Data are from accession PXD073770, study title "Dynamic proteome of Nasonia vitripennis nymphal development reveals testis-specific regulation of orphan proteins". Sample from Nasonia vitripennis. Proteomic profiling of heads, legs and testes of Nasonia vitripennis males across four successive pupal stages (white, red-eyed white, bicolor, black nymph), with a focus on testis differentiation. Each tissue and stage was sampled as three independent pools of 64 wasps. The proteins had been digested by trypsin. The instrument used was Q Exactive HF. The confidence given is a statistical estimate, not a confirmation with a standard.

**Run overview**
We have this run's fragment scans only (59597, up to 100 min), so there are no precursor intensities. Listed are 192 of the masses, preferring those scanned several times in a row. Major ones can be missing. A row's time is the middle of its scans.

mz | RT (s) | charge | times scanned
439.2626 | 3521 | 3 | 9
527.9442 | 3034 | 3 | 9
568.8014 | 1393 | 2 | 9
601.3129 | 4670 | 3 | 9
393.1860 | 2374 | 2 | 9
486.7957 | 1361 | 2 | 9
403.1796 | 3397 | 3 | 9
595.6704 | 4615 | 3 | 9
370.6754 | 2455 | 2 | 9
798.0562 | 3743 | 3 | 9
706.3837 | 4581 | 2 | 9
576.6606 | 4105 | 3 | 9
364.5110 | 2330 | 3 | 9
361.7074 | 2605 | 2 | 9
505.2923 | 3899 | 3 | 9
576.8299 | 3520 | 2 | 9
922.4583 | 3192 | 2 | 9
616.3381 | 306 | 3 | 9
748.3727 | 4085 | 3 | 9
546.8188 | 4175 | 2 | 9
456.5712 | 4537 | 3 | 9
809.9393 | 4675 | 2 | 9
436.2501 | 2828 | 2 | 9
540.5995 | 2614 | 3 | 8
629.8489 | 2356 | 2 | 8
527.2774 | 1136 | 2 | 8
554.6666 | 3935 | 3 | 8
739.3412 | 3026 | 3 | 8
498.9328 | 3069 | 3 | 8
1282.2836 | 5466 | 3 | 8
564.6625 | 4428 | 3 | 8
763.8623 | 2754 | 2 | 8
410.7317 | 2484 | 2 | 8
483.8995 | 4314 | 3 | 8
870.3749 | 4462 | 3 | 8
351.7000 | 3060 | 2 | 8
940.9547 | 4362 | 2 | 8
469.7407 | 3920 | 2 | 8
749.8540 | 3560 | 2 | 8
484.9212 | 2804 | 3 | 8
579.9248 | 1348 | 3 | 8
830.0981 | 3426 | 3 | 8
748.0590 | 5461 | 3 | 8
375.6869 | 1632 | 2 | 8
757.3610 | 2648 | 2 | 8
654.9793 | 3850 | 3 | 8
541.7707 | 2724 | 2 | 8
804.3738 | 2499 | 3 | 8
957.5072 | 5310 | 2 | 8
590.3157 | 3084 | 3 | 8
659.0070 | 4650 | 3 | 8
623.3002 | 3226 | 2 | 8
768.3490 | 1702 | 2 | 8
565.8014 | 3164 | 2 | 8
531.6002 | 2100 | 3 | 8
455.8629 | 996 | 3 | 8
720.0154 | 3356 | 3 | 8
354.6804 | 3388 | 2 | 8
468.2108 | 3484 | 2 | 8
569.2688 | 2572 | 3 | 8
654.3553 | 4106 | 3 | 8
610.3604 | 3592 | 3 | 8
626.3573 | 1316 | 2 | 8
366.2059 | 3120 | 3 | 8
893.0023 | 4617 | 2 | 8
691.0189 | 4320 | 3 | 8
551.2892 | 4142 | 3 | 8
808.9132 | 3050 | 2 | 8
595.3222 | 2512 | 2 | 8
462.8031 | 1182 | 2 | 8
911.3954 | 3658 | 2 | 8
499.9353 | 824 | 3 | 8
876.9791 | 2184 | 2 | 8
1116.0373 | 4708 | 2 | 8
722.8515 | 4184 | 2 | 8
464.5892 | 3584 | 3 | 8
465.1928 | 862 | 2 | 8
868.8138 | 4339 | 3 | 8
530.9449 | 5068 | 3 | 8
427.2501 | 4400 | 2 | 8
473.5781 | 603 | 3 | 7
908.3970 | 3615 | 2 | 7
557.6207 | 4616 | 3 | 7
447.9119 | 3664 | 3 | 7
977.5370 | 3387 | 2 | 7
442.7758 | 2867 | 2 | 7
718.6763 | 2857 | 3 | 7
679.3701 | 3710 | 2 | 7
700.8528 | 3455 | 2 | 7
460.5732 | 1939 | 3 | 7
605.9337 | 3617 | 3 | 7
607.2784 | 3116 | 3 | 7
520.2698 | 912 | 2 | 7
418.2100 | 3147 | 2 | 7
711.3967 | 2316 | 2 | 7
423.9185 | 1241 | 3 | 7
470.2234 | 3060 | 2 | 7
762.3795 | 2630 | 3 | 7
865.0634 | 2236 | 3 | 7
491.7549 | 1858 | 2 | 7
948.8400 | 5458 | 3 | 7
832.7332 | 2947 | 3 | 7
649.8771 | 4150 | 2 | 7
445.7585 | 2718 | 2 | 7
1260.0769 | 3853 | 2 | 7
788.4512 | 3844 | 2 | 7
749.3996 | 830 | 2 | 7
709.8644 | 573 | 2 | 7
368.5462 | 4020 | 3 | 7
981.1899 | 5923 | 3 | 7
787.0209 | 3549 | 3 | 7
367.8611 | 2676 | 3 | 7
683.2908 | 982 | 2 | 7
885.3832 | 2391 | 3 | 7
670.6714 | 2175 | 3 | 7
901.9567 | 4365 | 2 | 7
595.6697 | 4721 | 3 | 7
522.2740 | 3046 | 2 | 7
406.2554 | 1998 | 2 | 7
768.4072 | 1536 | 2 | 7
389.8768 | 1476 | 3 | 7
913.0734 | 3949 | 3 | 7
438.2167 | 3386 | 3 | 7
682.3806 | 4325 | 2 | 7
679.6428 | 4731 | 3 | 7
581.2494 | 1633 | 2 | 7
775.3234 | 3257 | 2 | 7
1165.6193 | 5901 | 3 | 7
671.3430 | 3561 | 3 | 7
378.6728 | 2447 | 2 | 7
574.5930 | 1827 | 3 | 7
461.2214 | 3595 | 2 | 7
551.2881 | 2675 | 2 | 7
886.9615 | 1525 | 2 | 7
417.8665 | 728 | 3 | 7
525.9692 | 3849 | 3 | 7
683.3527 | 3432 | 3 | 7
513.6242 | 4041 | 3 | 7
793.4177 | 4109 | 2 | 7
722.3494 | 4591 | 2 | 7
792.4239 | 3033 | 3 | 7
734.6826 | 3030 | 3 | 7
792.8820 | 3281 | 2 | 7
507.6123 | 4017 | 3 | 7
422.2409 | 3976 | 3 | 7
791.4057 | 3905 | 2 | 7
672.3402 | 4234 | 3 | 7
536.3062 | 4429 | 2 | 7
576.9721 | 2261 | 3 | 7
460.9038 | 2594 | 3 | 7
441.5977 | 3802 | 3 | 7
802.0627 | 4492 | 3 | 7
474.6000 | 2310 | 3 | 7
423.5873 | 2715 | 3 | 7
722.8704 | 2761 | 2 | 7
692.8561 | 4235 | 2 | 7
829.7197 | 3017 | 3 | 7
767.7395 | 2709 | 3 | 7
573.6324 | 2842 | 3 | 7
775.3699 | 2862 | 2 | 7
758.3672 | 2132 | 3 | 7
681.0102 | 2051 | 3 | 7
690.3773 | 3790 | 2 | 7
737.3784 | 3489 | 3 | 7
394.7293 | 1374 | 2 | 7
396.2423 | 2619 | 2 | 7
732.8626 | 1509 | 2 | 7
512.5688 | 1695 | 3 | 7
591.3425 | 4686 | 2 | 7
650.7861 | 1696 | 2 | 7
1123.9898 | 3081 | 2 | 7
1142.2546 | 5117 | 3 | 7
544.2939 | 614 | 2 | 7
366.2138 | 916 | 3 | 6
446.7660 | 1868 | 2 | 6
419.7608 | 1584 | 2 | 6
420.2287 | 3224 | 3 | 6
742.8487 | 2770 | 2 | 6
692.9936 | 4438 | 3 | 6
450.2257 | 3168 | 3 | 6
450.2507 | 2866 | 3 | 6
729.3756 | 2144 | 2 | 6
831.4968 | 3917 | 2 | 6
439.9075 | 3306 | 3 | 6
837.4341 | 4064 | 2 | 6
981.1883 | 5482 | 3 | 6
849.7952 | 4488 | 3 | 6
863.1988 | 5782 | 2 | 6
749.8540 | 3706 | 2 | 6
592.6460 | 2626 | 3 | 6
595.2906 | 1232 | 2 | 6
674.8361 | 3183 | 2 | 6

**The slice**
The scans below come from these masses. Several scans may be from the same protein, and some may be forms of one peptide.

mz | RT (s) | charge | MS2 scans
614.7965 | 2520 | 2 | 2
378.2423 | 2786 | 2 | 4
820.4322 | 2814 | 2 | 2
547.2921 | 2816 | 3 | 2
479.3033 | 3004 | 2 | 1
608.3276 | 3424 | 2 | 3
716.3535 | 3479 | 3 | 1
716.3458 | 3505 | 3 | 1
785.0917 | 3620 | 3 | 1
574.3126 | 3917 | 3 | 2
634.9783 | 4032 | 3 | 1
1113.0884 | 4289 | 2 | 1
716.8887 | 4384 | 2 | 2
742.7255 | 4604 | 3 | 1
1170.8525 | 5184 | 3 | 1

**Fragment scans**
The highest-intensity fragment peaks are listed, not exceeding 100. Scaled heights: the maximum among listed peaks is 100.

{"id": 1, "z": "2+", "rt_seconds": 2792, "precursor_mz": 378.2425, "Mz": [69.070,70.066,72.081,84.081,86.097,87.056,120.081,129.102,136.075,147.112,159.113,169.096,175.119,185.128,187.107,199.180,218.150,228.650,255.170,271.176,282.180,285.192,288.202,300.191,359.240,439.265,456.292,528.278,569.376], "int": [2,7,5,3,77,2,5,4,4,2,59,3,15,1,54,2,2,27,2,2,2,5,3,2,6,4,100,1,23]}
Matched peaks: 70.066: imm. P, 72.081: imm. V, 86.097: imm. L/I, 159.113: a2, 169.096: b2-H2O, 175.119: y1, 185.128: int. AL, 187.107: b2, 228.650: y4 2+, 271.176: y2-NH3, 282.180: b3-H2O, 285.192: y5 2+, 288.202: y2, 300.191: b3, 359.240: y3, 439.265: y4-NH3, 456.292: y4, 569.376: y5
Leading candidate: SVIPALR
Reliability: almost certain, 99%
Source protein: Trifunctional purine biosynthetic protein adenosine-3 (A0A7M7G3M4)

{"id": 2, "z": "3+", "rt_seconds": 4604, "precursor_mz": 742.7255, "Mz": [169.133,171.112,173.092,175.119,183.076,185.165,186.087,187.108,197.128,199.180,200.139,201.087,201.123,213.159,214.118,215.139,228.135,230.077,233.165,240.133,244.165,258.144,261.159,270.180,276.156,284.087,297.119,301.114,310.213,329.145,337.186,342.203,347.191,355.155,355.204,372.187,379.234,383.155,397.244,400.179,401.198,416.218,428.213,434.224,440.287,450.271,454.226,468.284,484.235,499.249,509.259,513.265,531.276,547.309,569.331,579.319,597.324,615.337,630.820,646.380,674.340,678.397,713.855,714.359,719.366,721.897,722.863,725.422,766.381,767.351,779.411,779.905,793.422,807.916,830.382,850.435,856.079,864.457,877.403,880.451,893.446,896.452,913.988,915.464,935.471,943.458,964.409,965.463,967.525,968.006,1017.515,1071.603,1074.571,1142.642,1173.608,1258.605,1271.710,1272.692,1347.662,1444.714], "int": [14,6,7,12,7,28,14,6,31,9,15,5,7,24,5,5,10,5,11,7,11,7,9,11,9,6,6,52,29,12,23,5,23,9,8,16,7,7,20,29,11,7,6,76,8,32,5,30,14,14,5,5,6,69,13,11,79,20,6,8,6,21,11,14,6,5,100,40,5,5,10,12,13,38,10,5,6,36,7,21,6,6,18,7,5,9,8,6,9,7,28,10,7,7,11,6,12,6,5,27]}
Matched peaks: 175.119: y1, 186.087: b2, 270.180: int. VIG, 284.087: b3-NH3, 301.114: b3, 329.145: int. NDV, 372.187: a4, 383.155: b4-NH3, 400.179: b4, 428.213: int. NDVV, 499.249: b5, 509.259: y9 2+, 630.820: y12 2+, 674.340: y13 2+, 678.397: y6, 713.855: y14-H2O 2+, 714.359: y14-H2O 2+ 13C, 722.863: y14 2+, 779.411: y15 2+, 793.422: y7, 807.916: y16 2+, 864.457: y17 2+, 880.451: y8, 913.988: y18 2+, 1017.515: y9, 1173.608: y11, 1347.662: y13, 1444.714: y14
Leading candidate: ANDVVIGLPSSGVHSN(deam)GFSLVR
Reliability: almost certain, 98%
Source protein: Trifunctional purine biosynthetic protein adenosine-3 (A0A7M7G3M4)

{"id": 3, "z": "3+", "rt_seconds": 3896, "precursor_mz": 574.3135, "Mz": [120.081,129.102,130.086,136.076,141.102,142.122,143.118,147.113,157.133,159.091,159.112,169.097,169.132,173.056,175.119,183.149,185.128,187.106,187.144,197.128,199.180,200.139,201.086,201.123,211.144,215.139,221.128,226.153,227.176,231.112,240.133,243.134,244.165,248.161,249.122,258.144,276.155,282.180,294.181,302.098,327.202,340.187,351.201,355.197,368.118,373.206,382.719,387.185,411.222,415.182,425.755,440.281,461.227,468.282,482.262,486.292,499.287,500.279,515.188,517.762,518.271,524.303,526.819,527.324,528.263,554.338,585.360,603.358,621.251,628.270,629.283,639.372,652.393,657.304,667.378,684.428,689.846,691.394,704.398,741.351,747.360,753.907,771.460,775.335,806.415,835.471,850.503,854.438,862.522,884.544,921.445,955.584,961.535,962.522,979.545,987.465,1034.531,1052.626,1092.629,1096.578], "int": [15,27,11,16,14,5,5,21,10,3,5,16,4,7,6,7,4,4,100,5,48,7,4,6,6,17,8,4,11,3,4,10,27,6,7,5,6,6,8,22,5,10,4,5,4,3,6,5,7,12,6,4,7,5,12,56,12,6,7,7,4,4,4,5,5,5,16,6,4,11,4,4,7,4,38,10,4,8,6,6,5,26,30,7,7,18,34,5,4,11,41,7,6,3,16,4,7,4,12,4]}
Matched peaks: 129.102: y1-H2O, 130.086: y1-NH3, 136.076: imm. Y, 147.113: y1, 187.144: a2, 197.128: b2-H2O, 215.139: b2, 244.165: a3, 248.161: y2, 302.098: int. GDE, 327.202: int. PTK, 340.187: int. LEP, 387.185: b4, 411.222: y3, 415.182: int. IGDE, 425.755: y7 2+, 524.303: y4, 603.358: y10 2+, 704.398: int. PTKIYT, 753.907: y13 2+, 850.503: y7, 961.535: y8-H2O, 962.522: y8-NH3, 979.545: y8, 1092.629: y9
Leading candidate: TIGDELLEPTKIYTK
Reliability: highly likely, 90%
Source protein: Trifunctional purine biosynthetic protein adenosine-3 (A0A7M7G3M4)

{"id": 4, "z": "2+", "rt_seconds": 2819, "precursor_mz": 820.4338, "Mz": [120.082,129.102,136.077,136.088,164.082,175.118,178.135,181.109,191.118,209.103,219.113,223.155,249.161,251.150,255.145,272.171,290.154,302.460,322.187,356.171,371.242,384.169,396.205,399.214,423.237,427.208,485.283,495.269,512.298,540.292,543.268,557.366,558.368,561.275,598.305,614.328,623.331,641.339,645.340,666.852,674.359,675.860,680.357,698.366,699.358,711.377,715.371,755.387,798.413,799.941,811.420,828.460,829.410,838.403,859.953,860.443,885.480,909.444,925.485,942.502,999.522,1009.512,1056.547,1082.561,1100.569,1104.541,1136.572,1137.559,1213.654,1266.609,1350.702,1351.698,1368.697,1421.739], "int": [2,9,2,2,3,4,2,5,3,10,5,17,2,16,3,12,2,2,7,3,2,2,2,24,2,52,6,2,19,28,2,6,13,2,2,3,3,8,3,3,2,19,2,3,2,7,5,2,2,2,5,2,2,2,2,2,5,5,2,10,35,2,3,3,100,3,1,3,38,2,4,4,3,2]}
Matched peaks: 120.082: imm. F, 175.118: y1, 181.109: int. AH-CO, 191.118: a2, 209.103: int. AH, 219.113: b2, 223.155: int. HI-CO, 251.150: int. HI, 255.145: y2-NH3, 272.171: y2, 290.154: b3, 322.187: int. AHI, 356.171: int. FAH, 371.242: y3, 399.214: a4, 423.237: int. AHIT, 427.208: b4, 485.283: y4, 512.298: a5, 540.292: b5, 614.328: y5, 623.331: b6-H2O, 641.339: b6, 666.852: y13-H2O 2+, 675.860: y13 2+, 680.357: b7-H2O, 698.366: b7, 711.377: y14 2+, 715.371: y6, 755.387: b8, 811.420: prec-H2O 2+, 828.460: y7, 885.480: y8, 925.485: b10, 942.502: y9, 999.522: y10, 1082.561: y11-H2O, 1100.569: y11, 1137.559: b12-H2O, 1213.654: y12, 1350.702: y13, 1351.698: y13 13C, 1368.697: b14, 1421.739: y14
Leading candidate: AFAHITGGGLTENVPR
Reliability: almost certain, 99%
Source protein: Trifunctional purine biosynthetic protein adenosine-3 (A0A7M7G3M4)

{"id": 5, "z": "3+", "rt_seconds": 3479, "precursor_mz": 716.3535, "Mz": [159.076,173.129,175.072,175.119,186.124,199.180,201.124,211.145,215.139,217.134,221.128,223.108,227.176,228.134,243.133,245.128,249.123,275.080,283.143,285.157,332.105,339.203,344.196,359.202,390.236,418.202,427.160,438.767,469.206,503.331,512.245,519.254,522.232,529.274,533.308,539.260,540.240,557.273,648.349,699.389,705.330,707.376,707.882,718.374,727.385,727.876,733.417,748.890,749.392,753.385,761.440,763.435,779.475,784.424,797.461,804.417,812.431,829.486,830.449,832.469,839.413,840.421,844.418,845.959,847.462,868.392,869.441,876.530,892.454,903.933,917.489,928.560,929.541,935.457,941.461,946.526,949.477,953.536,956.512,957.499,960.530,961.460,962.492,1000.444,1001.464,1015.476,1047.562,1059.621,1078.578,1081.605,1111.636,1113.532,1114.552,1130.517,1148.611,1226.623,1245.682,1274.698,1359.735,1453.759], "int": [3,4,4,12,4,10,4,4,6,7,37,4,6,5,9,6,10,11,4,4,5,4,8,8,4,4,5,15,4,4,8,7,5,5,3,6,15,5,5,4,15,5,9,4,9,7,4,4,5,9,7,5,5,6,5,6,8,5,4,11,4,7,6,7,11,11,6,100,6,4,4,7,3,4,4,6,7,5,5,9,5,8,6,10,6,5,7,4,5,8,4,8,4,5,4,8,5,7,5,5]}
Matched peaks: 221.128: a2, 249.123: b2, 390.236: y3, 557.273: y9 2+, 718.374: y13-H2O 2+, 727.385: y13 2+, 753.385: y6, 812.431: y15 2+, 840.421: y7, 892.454: y16 2+, 949.477: y17 2+, 1000.444: y8, 1113.532: y9, 1226.623: y10, 1453.759: y13
Leading candidate: TFNC(cam)GIGGILLC(cam)SPEHKDK at M+1
Reliability: almost certain, 99%
Source protein: Trifunctional purine biosynthetic protein adenosine-3 (A0A7M7G3M4)

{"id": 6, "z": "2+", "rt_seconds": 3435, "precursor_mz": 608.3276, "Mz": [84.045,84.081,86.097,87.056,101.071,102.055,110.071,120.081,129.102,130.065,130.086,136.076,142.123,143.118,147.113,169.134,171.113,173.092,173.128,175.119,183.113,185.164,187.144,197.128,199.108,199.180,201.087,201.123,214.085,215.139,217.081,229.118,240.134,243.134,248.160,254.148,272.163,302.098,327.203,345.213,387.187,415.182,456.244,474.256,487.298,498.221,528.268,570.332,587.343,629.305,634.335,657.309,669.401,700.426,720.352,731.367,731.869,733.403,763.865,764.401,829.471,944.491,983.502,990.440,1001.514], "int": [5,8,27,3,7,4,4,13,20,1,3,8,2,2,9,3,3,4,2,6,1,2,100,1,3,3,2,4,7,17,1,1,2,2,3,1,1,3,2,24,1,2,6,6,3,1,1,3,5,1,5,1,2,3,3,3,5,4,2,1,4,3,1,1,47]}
Relative to scan 3, the neutral mass is about 505.28 Da lighter. Recurring here: scan 3's b2, b4, y1 and y2. Moved by the same mass: scan 3's y8 to 474.256 (y4 here), y9 to 587.343 (y5 here).
Matched peaks: 84.045: imm. E-H2O, 84.081: imm. K-NH3, 86.097: imm. L/I, 102.055: imm. E, 129.102: y1-H2O, 130.086: y1-NH3, 143.118: int. IG-CO, 147.113: y1, 171.113: int. IG, 187.144: a2, 197.128: b2-H2O, 199.108: int. PT, 215.139: b2, 243.134: int. EL, 248.160: y2, 254.148: b3-H2O, 272.163: b3, 302.098: int. GDE, 327.203: y3-H2O, 345.213: y3, 387.187: b4, 415.182: int. IGDE, 456.244: y4-H2O, 474.256: y4, 498.221: b5-H2O, 587.343: y5, 700.426: y6, 829.471: y7, 944.491: y8, 983.502: y9-H2O, 1001.514: y9
Leading candidate: TIGDELLEPTK
Reliability: almost certain, 99%
Source protein: Trifunctional purine biosynthetic protein adenosine-3 (A0A7M7G3M4)

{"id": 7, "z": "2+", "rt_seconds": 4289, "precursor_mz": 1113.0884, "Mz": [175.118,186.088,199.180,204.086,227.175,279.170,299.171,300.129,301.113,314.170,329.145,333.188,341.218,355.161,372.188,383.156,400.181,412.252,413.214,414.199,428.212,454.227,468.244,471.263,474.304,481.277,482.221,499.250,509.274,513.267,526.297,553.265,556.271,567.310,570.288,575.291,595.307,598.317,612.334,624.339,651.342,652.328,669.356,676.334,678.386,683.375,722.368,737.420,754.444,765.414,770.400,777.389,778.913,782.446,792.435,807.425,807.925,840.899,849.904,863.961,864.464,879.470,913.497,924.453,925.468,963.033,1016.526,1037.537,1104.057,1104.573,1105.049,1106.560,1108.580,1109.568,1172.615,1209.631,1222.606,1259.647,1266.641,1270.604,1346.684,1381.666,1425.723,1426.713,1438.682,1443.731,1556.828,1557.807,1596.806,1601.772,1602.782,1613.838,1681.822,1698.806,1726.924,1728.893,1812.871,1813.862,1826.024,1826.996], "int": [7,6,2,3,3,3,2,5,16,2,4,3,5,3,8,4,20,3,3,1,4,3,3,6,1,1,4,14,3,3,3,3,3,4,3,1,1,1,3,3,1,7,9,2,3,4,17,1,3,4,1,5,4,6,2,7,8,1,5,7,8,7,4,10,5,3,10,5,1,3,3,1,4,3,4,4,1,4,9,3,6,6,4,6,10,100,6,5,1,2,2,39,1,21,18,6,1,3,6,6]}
Relative to scan 2, this peptide measures about 0.99 Da lighter. Shared peaks include that scan's b2, b3, b4, b5, y1 and y6. Shifted by that mass: that scan's y7 to 792.435, y8 to 879.470, y9 to 1016.526, y11 to 1172.615, y14 to 1443.731.
Matched peaks: 175.118: y1, 186.088: b2, 301.113: b3, 314.170: int. DVV, 329.145: int. NDV, 372.188: a4, 383.156: b4-NH3, 400.181: b4, 428.212: int. NDVV, 474.304: y4, 482.221: b5-NH3, 499.250: b5, 595.307: b6-NH3, 612.334: b6, 651.342: b7-H2O, 652.328: b7-NH3, 669.356: b7, 678.386: y6, 722.368: y14 2+, 754.444: a8, 765.414: b8-NH3, 770.400: y15-NH3 2+, 778.913: y15 2+, 782.446: b8, 792.435: y7, 807.425: y16 2+, 807.925: y16 2+ 13C, 863.961: y17 2+, 864.464: y17 2+ 13C, 879.470: y8, 913.497: y18 2+, 963.033: y19 2+, 1016.526: y9, 1104.573: prec-NH3 2+, 1172.615: y11, 1209.631: b13, 1259.647: y12, 1425.723: y14-H2O, 1426.713: y14-NH3, 1443.731: y14, 1556.828: y15, 1596.806: y16-NH3, 1613.838: y16, 1726.924: y17
Leading candidate: ANDVVIGLPSSGVHSNGFSLVR
Reliability: almost certain, 99%
Source protein: Trifunctional purine biosynthetic protein adenosine-3 (A0A7M7G3M4)

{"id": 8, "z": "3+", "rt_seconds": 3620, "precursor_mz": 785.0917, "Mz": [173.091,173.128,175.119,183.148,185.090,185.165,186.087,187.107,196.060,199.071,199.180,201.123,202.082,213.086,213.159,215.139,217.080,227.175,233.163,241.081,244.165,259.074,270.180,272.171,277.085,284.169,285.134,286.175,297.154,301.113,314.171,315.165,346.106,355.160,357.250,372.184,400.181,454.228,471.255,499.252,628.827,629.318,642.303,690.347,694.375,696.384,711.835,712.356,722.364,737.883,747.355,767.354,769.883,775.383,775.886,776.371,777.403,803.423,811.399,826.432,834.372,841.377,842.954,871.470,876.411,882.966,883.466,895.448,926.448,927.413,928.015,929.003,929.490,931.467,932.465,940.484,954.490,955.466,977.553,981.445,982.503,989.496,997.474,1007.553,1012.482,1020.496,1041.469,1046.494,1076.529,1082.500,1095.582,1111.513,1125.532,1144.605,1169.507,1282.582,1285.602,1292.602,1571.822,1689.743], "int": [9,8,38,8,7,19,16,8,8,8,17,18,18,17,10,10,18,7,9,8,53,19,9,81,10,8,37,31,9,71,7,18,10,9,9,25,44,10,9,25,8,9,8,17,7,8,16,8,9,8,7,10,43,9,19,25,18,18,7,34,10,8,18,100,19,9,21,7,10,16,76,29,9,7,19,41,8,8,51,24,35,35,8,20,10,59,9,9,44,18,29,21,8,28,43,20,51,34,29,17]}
Against scan 7, the neutral mass is about 128.09 Da heavier. Shared peaks include scan 7's b2, b3, b4 and b5. Moved by the same mass, divided by the ion's charge: that scan's y8 to 1007.553 (y9 here), y9 to 1144.605 (y10 here), y14 to 1571.822 (y15 here), y15 2+ to 842.954 (y16 2+ here), y16 2+ to 871.470 (y17 2+ here).
Matched peaks: 186.087: b2, 270.180: int. VIG, 301.113: b3, 314.171: int. DVV, 372.184: a4, 400.181: b4, 471.255: a5, 499.252: b5, 694.375: y13 2+, 737.883: y14 2+, 777.403: y15-H2O 2+, 842.954: y16 2+, 871.470: y17 2+, 928.015: y18 2+, 977.553: y19 2+, 1007.553: y9, 1095.582: b22-NH3 2+, 1144.605: y10, 1571.822: y15
Leading candidate: ANDVVIGLPSSGVHSNGFSLVRK
Reliability: almost certain, 99%
Source protein: Trifunctional purine biosynthetic protein adenosine-3 (A0A7M7G3M4)

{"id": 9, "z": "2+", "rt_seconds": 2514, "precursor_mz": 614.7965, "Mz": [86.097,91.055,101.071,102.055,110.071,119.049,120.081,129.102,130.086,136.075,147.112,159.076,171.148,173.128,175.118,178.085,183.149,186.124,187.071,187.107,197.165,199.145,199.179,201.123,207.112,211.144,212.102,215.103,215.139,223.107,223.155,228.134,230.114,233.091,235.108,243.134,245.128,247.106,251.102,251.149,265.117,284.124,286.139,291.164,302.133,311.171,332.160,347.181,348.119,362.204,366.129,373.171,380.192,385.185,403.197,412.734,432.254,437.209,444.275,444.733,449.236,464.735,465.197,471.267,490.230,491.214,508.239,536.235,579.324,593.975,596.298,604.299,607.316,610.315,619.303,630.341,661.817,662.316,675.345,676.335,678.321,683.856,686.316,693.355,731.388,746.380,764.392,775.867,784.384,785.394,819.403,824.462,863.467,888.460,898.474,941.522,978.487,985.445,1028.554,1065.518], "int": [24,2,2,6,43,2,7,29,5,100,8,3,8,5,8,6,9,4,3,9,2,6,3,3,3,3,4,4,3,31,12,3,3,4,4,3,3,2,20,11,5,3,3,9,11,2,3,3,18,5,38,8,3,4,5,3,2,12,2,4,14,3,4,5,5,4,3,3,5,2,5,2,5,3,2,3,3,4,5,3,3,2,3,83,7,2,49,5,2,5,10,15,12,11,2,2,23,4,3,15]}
Matched peaks: 120.081: imm. F, 129.102: y1-H2O, 130.086: y1-NH3, 136.075: imm. Y, 147.112: y1, 159.076: int. SA, 186.124: y2-H2O, 187.107: y2-NH3, 207.112: int. FS-CO, 215.103: int. DV, 223.107: a2, 233.091: b2-H2O, 235.108: int. FS, 245.128: int. PF, 251.102: b2, 284.124: int. SDV-H2O, 286.139: int. DVA, 291.164: y3, 302.133: int. SDV, 332.160: int. PFS, 347.181: y7 2+, 348.119: b3-H2O, 362.204: y4, 366.129: b3, 373.171: int. SDVA, 403.197: int. APFS, 449.236: y5, 465.197: b4, 490.230: int. PFSAS, 508.239: a5, 536.235: b5, 596.298: y6, 675.345: y7-H2O, 676.335: y7-NH3, 693.355: y7, 746.380: y8-H2O, 764.392: y8, 863.467: y9, 978.487: y10, 1065.518: y11
Leading candidate: YSDVAPFSASGK
Reliability: almost certain, 99%
Source protein: Trifunctional purine biosynthetic protein adenosine-3 (A0A7M7G3M4)
Further peaks fit a co-eluting peptide: HLEINPDHPIM(ox)ENLR [z=3] - 175.118: y1, 251.149: b2, 380.192: b3, 607.316: b5, 678.321: y5, 819.403: b7, 888.460: y7

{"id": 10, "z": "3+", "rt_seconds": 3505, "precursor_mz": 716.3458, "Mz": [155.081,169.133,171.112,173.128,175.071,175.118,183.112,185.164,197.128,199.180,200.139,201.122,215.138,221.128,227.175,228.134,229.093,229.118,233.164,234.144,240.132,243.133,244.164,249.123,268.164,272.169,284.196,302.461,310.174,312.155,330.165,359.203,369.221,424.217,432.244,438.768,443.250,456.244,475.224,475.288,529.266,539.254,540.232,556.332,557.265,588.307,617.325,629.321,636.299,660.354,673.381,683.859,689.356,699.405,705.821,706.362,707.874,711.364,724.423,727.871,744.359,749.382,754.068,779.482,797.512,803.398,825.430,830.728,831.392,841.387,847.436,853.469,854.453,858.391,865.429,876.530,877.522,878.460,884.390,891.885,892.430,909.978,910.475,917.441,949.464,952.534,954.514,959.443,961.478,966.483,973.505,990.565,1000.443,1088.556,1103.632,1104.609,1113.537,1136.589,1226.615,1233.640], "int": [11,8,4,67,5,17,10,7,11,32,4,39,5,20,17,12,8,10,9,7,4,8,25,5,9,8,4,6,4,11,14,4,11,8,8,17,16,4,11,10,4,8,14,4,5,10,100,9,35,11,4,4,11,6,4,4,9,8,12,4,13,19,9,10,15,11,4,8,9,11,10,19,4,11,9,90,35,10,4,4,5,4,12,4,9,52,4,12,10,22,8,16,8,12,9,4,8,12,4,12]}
Matched peaks: no assignments
Leading candidate: unidentified

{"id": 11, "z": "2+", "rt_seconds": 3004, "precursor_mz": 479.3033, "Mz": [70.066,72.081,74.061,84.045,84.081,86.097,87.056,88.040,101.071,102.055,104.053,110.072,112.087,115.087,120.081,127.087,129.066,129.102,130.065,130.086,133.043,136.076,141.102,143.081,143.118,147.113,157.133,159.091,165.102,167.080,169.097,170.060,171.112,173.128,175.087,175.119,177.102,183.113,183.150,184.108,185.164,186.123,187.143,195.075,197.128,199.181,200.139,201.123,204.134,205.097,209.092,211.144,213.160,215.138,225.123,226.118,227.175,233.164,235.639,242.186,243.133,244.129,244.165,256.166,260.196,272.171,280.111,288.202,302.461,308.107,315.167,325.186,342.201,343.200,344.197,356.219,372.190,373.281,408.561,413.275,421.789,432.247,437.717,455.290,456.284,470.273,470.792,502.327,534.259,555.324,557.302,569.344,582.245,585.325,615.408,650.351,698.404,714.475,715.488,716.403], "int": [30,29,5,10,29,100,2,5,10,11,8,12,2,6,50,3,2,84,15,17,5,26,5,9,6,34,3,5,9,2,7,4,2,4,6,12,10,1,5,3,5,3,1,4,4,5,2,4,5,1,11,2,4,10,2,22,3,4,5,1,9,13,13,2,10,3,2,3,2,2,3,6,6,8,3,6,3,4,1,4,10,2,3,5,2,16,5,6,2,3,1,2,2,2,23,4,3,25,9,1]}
Matched peaks: 72.081: imm. V, 84.045: imm. E-H2O, 84.081: imm. K-NH3, 86.097: imm. L/I, 88.040: a1, 102.055: imm. E, 129.102: y1-H2O, 130.086: y1-NH3, 147.113: y1, 226.118: b2-H2O, 242.186: y2-H2O, 244.129: b2, 260.196: y2, 325.186: b3-H2O, 342.201: int. VLE, 343.200: b3, 356.219: int. LEL, 373.281: y3, 413.275: y7-NH3 2+, 421.789: y7 2+, 455.290: int. VLEL, 456.284: b4, 470.792: prec-NH3 2+, 502.327: y4, 585.325: b5, 615.408: y5, 698.404: b6, 714.475: y6
Leading candidate: DKVLELLK
Reliability: almost certain, 99%
Source protein: Trifunctional purine biosynthetic protein adenosine-3 (A0A7M7G3M4)

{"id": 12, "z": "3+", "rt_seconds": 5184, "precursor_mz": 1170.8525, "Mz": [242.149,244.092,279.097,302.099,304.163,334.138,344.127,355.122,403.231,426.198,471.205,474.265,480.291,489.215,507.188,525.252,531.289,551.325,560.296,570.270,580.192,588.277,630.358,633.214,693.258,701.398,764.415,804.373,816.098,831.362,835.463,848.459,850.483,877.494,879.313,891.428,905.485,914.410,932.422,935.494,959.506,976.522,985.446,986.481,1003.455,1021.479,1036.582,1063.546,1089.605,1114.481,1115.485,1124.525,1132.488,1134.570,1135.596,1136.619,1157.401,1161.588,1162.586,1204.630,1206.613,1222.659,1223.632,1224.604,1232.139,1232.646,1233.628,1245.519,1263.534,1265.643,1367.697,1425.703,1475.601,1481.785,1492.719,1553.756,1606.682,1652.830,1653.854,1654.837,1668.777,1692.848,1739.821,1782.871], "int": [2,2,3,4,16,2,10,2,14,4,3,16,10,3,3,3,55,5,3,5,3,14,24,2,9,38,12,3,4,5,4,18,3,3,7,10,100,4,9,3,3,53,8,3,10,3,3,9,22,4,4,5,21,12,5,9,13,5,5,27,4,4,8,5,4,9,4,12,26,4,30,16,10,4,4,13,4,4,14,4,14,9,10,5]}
Matched peaks: 242.149: int. LAG, 244.092: int. GGE, 279.097: int. YD, 302.099: int. DGE, 304.163: y2, 344.127: int. MPD, 403.231: y3, 471.205: b5-H2O, 474.265: y4, 489.215: b5, 507.188: int. PDMY, 531.289: y5, 570.270: b6-H2O, 588.277: b6, 630.358: y6, 693.258: int. PDMYAD, 701.398: y7, 831.362: b9, 848.459: y8, 905.485: y9, 914.410: b10-H2O, 932.422: b10, 959.506: y10-NH3, 976.522: y10, 985.446: b11-H2O, 1003.455: b11, 1089.605: y11, 1114.481: b12-H2O, 1115.485: b12-H2O 13C, 1132.488: b12, 1204.630: y12, 1245.519: b13-H2O, 1263.534: b13, 1367.697: y13, 1475.601: b15, 1553.756: y15, 1606.682: b16, 1668.777: y16, 1739.821: y17
Leading candidate: AGC(cam)SLVGGETAEMPDMYADGEYDLAGFAVGAVER at M+2
Reliability: almost certain, 99%
Source protein: Trifunctional purine biosynthetic protein adenosine-3 (A0A7M7G3M4)

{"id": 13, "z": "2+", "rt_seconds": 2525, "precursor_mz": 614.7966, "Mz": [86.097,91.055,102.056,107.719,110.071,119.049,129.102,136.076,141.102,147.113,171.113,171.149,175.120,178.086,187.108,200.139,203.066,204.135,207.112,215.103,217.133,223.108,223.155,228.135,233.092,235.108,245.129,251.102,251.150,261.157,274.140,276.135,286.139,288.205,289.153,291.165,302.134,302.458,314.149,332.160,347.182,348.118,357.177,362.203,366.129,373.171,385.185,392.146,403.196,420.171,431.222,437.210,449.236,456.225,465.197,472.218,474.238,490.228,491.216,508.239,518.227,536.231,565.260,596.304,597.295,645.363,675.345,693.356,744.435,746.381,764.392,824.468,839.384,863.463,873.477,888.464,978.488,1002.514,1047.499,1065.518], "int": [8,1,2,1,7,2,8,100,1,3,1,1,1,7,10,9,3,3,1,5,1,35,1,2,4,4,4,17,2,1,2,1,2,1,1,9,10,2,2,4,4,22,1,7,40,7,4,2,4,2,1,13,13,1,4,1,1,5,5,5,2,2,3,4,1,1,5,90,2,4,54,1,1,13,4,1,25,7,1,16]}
The same precursor as scan 9 and at about the same time. Recurring here: that scan's y5, y6, y7, y7 2+, y8, y9, y10 and y11.
Matched peaks: 129.102: y1-H2O, 136.076: imm. Y, 147.113: y1, 171.113: int. VA, 187.108: y2-NH3, 203.066: int. SD, 204.135: y2, 207.112: int. FS-CO, 215.103: int. DV, 217.133: int. PF-CO, 223.108: a2, 233.092: b2-H2O, 235.108: int. FS, 245.129: int. PF, 251.102: b2, 274.140: y3-NH3, 286.139: int. DVA, 291.165: y3, 302.134: int. SDV, 314.149: int. PFS-H2O, 332.160: int. PFS, 347.182: y7 2+, 348.118: b3-H2O, 362.203: y4, 366.129: b3, 373.171: int. SDVA, 403.196: int. APFS, 431.222: y5-H2O, 449.236: y5, 465.197: b4, 490.228: int. PFSAS, 508.239: a5, 518.227: b5-H2O, 536.231: b5, 596.304: y6, 675.345: y7-H2O, 693.356: y7, 746.381: y8-H2O, 764.392: y8, 863.463: y9, 978.488: y10, 1047.499: y11-H2O, 1065.518: y11
Leading candidate: YSDVAPFSASGK
Reliability: almost certain, 99%
Source protein: Trifunctional purine biosynthetic protein adenosine-3 (A0A7M7G3M4)

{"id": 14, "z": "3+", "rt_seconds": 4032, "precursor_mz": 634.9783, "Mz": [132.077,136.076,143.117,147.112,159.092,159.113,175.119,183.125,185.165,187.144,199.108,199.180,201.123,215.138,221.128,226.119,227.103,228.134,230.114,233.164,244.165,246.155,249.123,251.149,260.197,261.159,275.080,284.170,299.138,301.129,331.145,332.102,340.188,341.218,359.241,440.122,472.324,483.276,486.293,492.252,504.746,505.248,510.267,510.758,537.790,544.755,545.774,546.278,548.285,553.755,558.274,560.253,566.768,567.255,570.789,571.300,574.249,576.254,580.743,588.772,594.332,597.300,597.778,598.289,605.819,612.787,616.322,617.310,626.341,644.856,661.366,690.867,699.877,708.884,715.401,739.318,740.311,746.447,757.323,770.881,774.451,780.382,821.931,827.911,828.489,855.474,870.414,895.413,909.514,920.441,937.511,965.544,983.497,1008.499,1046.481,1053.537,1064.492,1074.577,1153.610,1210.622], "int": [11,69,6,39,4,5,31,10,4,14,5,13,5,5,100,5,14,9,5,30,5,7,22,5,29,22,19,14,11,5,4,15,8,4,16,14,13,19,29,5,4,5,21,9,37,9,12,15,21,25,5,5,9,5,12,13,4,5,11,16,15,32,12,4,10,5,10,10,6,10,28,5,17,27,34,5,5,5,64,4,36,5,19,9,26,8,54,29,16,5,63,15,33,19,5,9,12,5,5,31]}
Matched peaks: 147.112: y1, 221.128: a2, 228.134: int. GIG, 249.123: b2, 284.170: y2, 331.145: int. C(cam)GI, 332.102: int. NC(cam)G, 341.218: int. IGGI, 492.252: y8 2+, 510.267: y4, 597.300: y5, 605.819: y11 2+, 690.867: y13 2+, 739.318: y6-H2O, 740.311: y6-NH3, 757.323: y6, 770.881: y14 2+, 827.911: y15 2+, 870.414: y7, 920.441: b9, 983.497: y8, 1153.610: y10, 1210.622: y11
Leading candidate: TFNC(cam)GIGGILLC(cam)SPEHK
Reliability: almost certain, 99%
Source protein: Trifunctional purine biosynthetic protein adenosine-3 (A0A7M7G3M4)
Further peaks fit a co-eluting peptide: RVYEILYHLTQPEIK [z=3] - 260.197: y2, 486.293: y4, 548.285: b4, 661.366: b5, 715.401: y6, 774.451: b6, 937.511: b7, 965.544: y8, 1074.577: b8

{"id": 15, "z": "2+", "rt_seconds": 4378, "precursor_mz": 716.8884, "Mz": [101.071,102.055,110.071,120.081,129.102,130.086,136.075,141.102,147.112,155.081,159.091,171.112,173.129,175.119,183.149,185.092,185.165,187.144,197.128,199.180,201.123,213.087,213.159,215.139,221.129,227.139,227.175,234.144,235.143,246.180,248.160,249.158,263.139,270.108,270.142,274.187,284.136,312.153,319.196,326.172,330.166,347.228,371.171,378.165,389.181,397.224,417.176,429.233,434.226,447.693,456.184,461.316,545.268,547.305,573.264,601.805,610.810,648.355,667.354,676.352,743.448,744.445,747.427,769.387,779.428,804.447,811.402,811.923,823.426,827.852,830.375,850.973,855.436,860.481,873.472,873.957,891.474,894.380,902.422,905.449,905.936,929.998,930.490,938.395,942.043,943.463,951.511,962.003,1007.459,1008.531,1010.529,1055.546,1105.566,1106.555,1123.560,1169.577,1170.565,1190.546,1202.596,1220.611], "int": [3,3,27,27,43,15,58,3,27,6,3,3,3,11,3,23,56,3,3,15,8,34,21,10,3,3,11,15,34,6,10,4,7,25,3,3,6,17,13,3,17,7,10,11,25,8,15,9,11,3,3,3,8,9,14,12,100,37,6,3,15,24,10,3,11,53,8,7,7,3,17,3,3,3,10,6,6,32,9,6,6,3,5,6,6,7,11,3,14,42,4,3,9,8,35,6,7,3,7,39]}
Matched peaks: 120.081: imm. F, 129.102: y1-H2O, 130.086: y1-NH3, 147.112: y1, 173.129: int. VT-CO, 185.092: int. PD-CO, 185.165: a2, 187.144: int. TL-CO, 197.128: int. TL-H2O, 201.123: int. VT, 213.087: int. PD, 213.159: b2, 215.139: int. TL, 248.160: y2, 270.108: int. PDG, 312.153: int. TLD-H2O, 319.196: y3, 326.172: int. LPD, 330.166: int. TLD, 417.176: int. PDGF, 429.233: int. VTLD, 434.226: y4, 547.305: y5, 573.264: int. PDGFGV, 601.805: y12-H2O 2+, 610.810: y12 2+, 648.355: y6, 667.354: y13 2+, 747.427: y7, 804.447: y8, 951.511: y9, 1008.531: y10, 1123.560: y11, 1202.596: y12-H2O, 1220.611: y12
Leading candidate: VLPDGFGVTLDATK
Reliability: almost certain, 99%
Source protein: Trifunctional purine biosynthetic protein adenosine-3 (A0A7M7G3M4)

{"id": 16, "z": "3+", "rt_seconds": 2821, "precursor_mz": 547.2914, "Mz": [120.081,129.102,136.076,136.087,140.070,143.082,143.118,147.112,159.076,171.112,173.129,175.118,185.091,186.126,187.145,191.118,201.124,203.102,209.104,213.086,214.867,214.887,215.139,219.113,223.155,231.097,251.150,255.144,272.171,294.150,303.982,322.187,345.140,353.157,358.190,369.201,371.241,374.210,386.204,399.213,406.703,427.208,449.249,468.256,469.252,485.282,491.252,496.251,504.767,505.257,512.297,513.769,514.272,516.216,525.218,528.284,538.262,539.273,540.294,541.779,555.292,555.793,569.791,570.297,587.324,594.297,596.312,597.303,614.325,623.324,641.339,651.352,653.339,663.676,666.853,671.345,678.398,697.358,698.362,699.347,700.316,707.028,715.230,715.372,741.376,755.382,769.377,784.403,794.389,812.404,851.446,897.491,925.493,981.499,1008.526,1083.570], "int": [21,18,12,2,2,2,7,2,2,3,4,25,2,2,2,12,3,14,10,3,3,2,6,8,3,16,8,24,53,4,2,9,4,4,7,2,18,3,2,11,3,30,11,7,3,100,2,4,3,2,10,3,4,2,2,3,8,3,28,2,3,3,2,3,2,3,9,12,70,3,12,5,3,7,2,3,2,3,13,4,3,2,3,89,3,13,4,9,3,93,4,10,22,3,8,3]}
The same neutral mass as scan 4, at another charge and at about the same time. Recurring here: scan 4's b8, b10, y1, y2, y3, y4, y5 and y6.
Matched peaks: 120.081: imm. F, 143.118: int. GL-CO, 159.076: int. TG, 171.112: int. GL, 175.118: y1, 186.126: y3 2+, 187.145: int. IT-CO, 191.118: a2, 203.102: int. TE-CO, 209.104: int. AH, 213.086: int. TE-H2O, 215.139: int. IT, 219.113: b2, 223.155: int. HI-CO, 231.097: int. TE, 251.150: int. HI, 255.144: y2-NH3, 272.171: y2, 322.187: int. AHI, 345.140: int. TEN, 358.190: y6 2+, 371.241: y3, 399.213: a4, 406.703: b9 2+, 427.208: b4, 468.256: y4-NH3, 469.252: int. FAHI, 485.282: y4, 504.767: b11-H2O 2+, 512.297: a5, 513.769: b11 2+, 514.272: b11 2+ 13C, 540.294: b5, 541.779: y11-H2O 2+, 596.312: y5-H2O, 597.303: y5-NH3, 614.325: y5, 623.324: b6-H2O, 641.339: b6, 666.853: y13-H2O 2+, 697.358: y6-H2O, 698.362: b7, 715.372: y6, 755.382: b8, 794.389: b9-H2O, 812.404: b9, 897.491: a10, 925.493: b10, 1008.526: b11-H2O
Leading candidate: AFAHITGGGLTENVPR
Reliability: almost certain, 99%
Source protein: Trifunctional purine biosynthetic protein adenosine-3 (A0A7M7G3M4)

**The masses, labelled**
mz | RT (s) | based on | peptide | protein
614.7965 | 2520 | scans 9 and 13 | YSDVAPFSASGK | Trifunctional purine biosynthetic protein adenosine-3 (A0A7M7G3M4)
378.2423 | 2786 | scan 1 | SVIPALR | Trifunctional purine biosynthetic protein adenosine-3 (A0A7M7G3M4)
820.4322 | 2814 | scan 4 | AFAHITGGGLTENVPR | Trifunctional purine biosynthetic protein adenosine-3 (A0A7M7G3M4)
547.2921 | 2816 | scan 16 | AFAHITGGGLTENVPR | Trifunctional purine biosynthetic protein adenosine-3 (A0A7M7G3M4)
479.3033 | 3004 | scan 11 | DKVLELLK | Trifunctional purine biosynthetic protein adenosine-3 (A0A7M7G3M4)
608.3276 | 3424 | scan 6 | TIGDELLEPTK | Trifunctional purine biosynthetic protein adenosine-3 (A0A7M7G3M4)
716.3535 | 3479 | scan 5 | TFNC(cam)GIGGILLC(cam)SPEHKDK at M+1 | Trifunctional purine biosynthetic protein adenosine-3 (A0A7M7G3M4)
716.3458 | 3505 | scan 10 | no label | -
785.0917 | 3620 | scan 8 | ANDVVIGLPSSGVHSNGFSLVRK | Trifunctional purine biosynthetic protein adenosine-3 (A0A7M7G3M4)
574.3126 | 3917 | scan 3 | TIGDELLEPTKIYTK | Trifunctional purine biosynthetic protein adenosine-3 (A0A7M7G3M4)
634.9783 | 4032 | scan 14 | TFNC(cam)GIGGILLC(cam)SPEHK | Trifunctional purine biosynthetic protein adenosine-3 (A0A7M7G3M4)
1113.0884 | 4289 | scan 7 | ANDVVIGLPSSGVHSNGFSLVR | Trifunctional purine biosynthetic protein adenosine-3 (A0A7M7G3M4)
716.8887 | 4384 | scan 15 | VLPDGFGVTLDATK | Trifunctional purine biosynthetic protein adenosine-3 (A0A7M7G3M4)
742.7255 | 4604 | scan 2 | ANDVVIGLPSSGVHSN(deam)GFSLVR | Trifunctional purine biosynthetic protein adenosine-3 (A0A7M7G3M4)
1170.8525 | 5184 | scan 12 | AGC(cam)SLVGGETAEMPDMYADGEYDLAGFAVGAVER at M+2 | Trifunctional purine biosynthetic protein adenosine-3 (A0A7M7G3M4)

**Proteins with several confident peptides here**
- Scans 1, 2, 3, 4, 5, 6, 7, 8, 9, 11, 12, 13, 14, 15 and 16: 12 peptides of Trifunctional purine biosynthetic protein adenosine-3 (A0A7M7G3M4). These scans cover residues 567-600, 612-634, 643-676, 682-711 and 735-759 of its 1010 residues.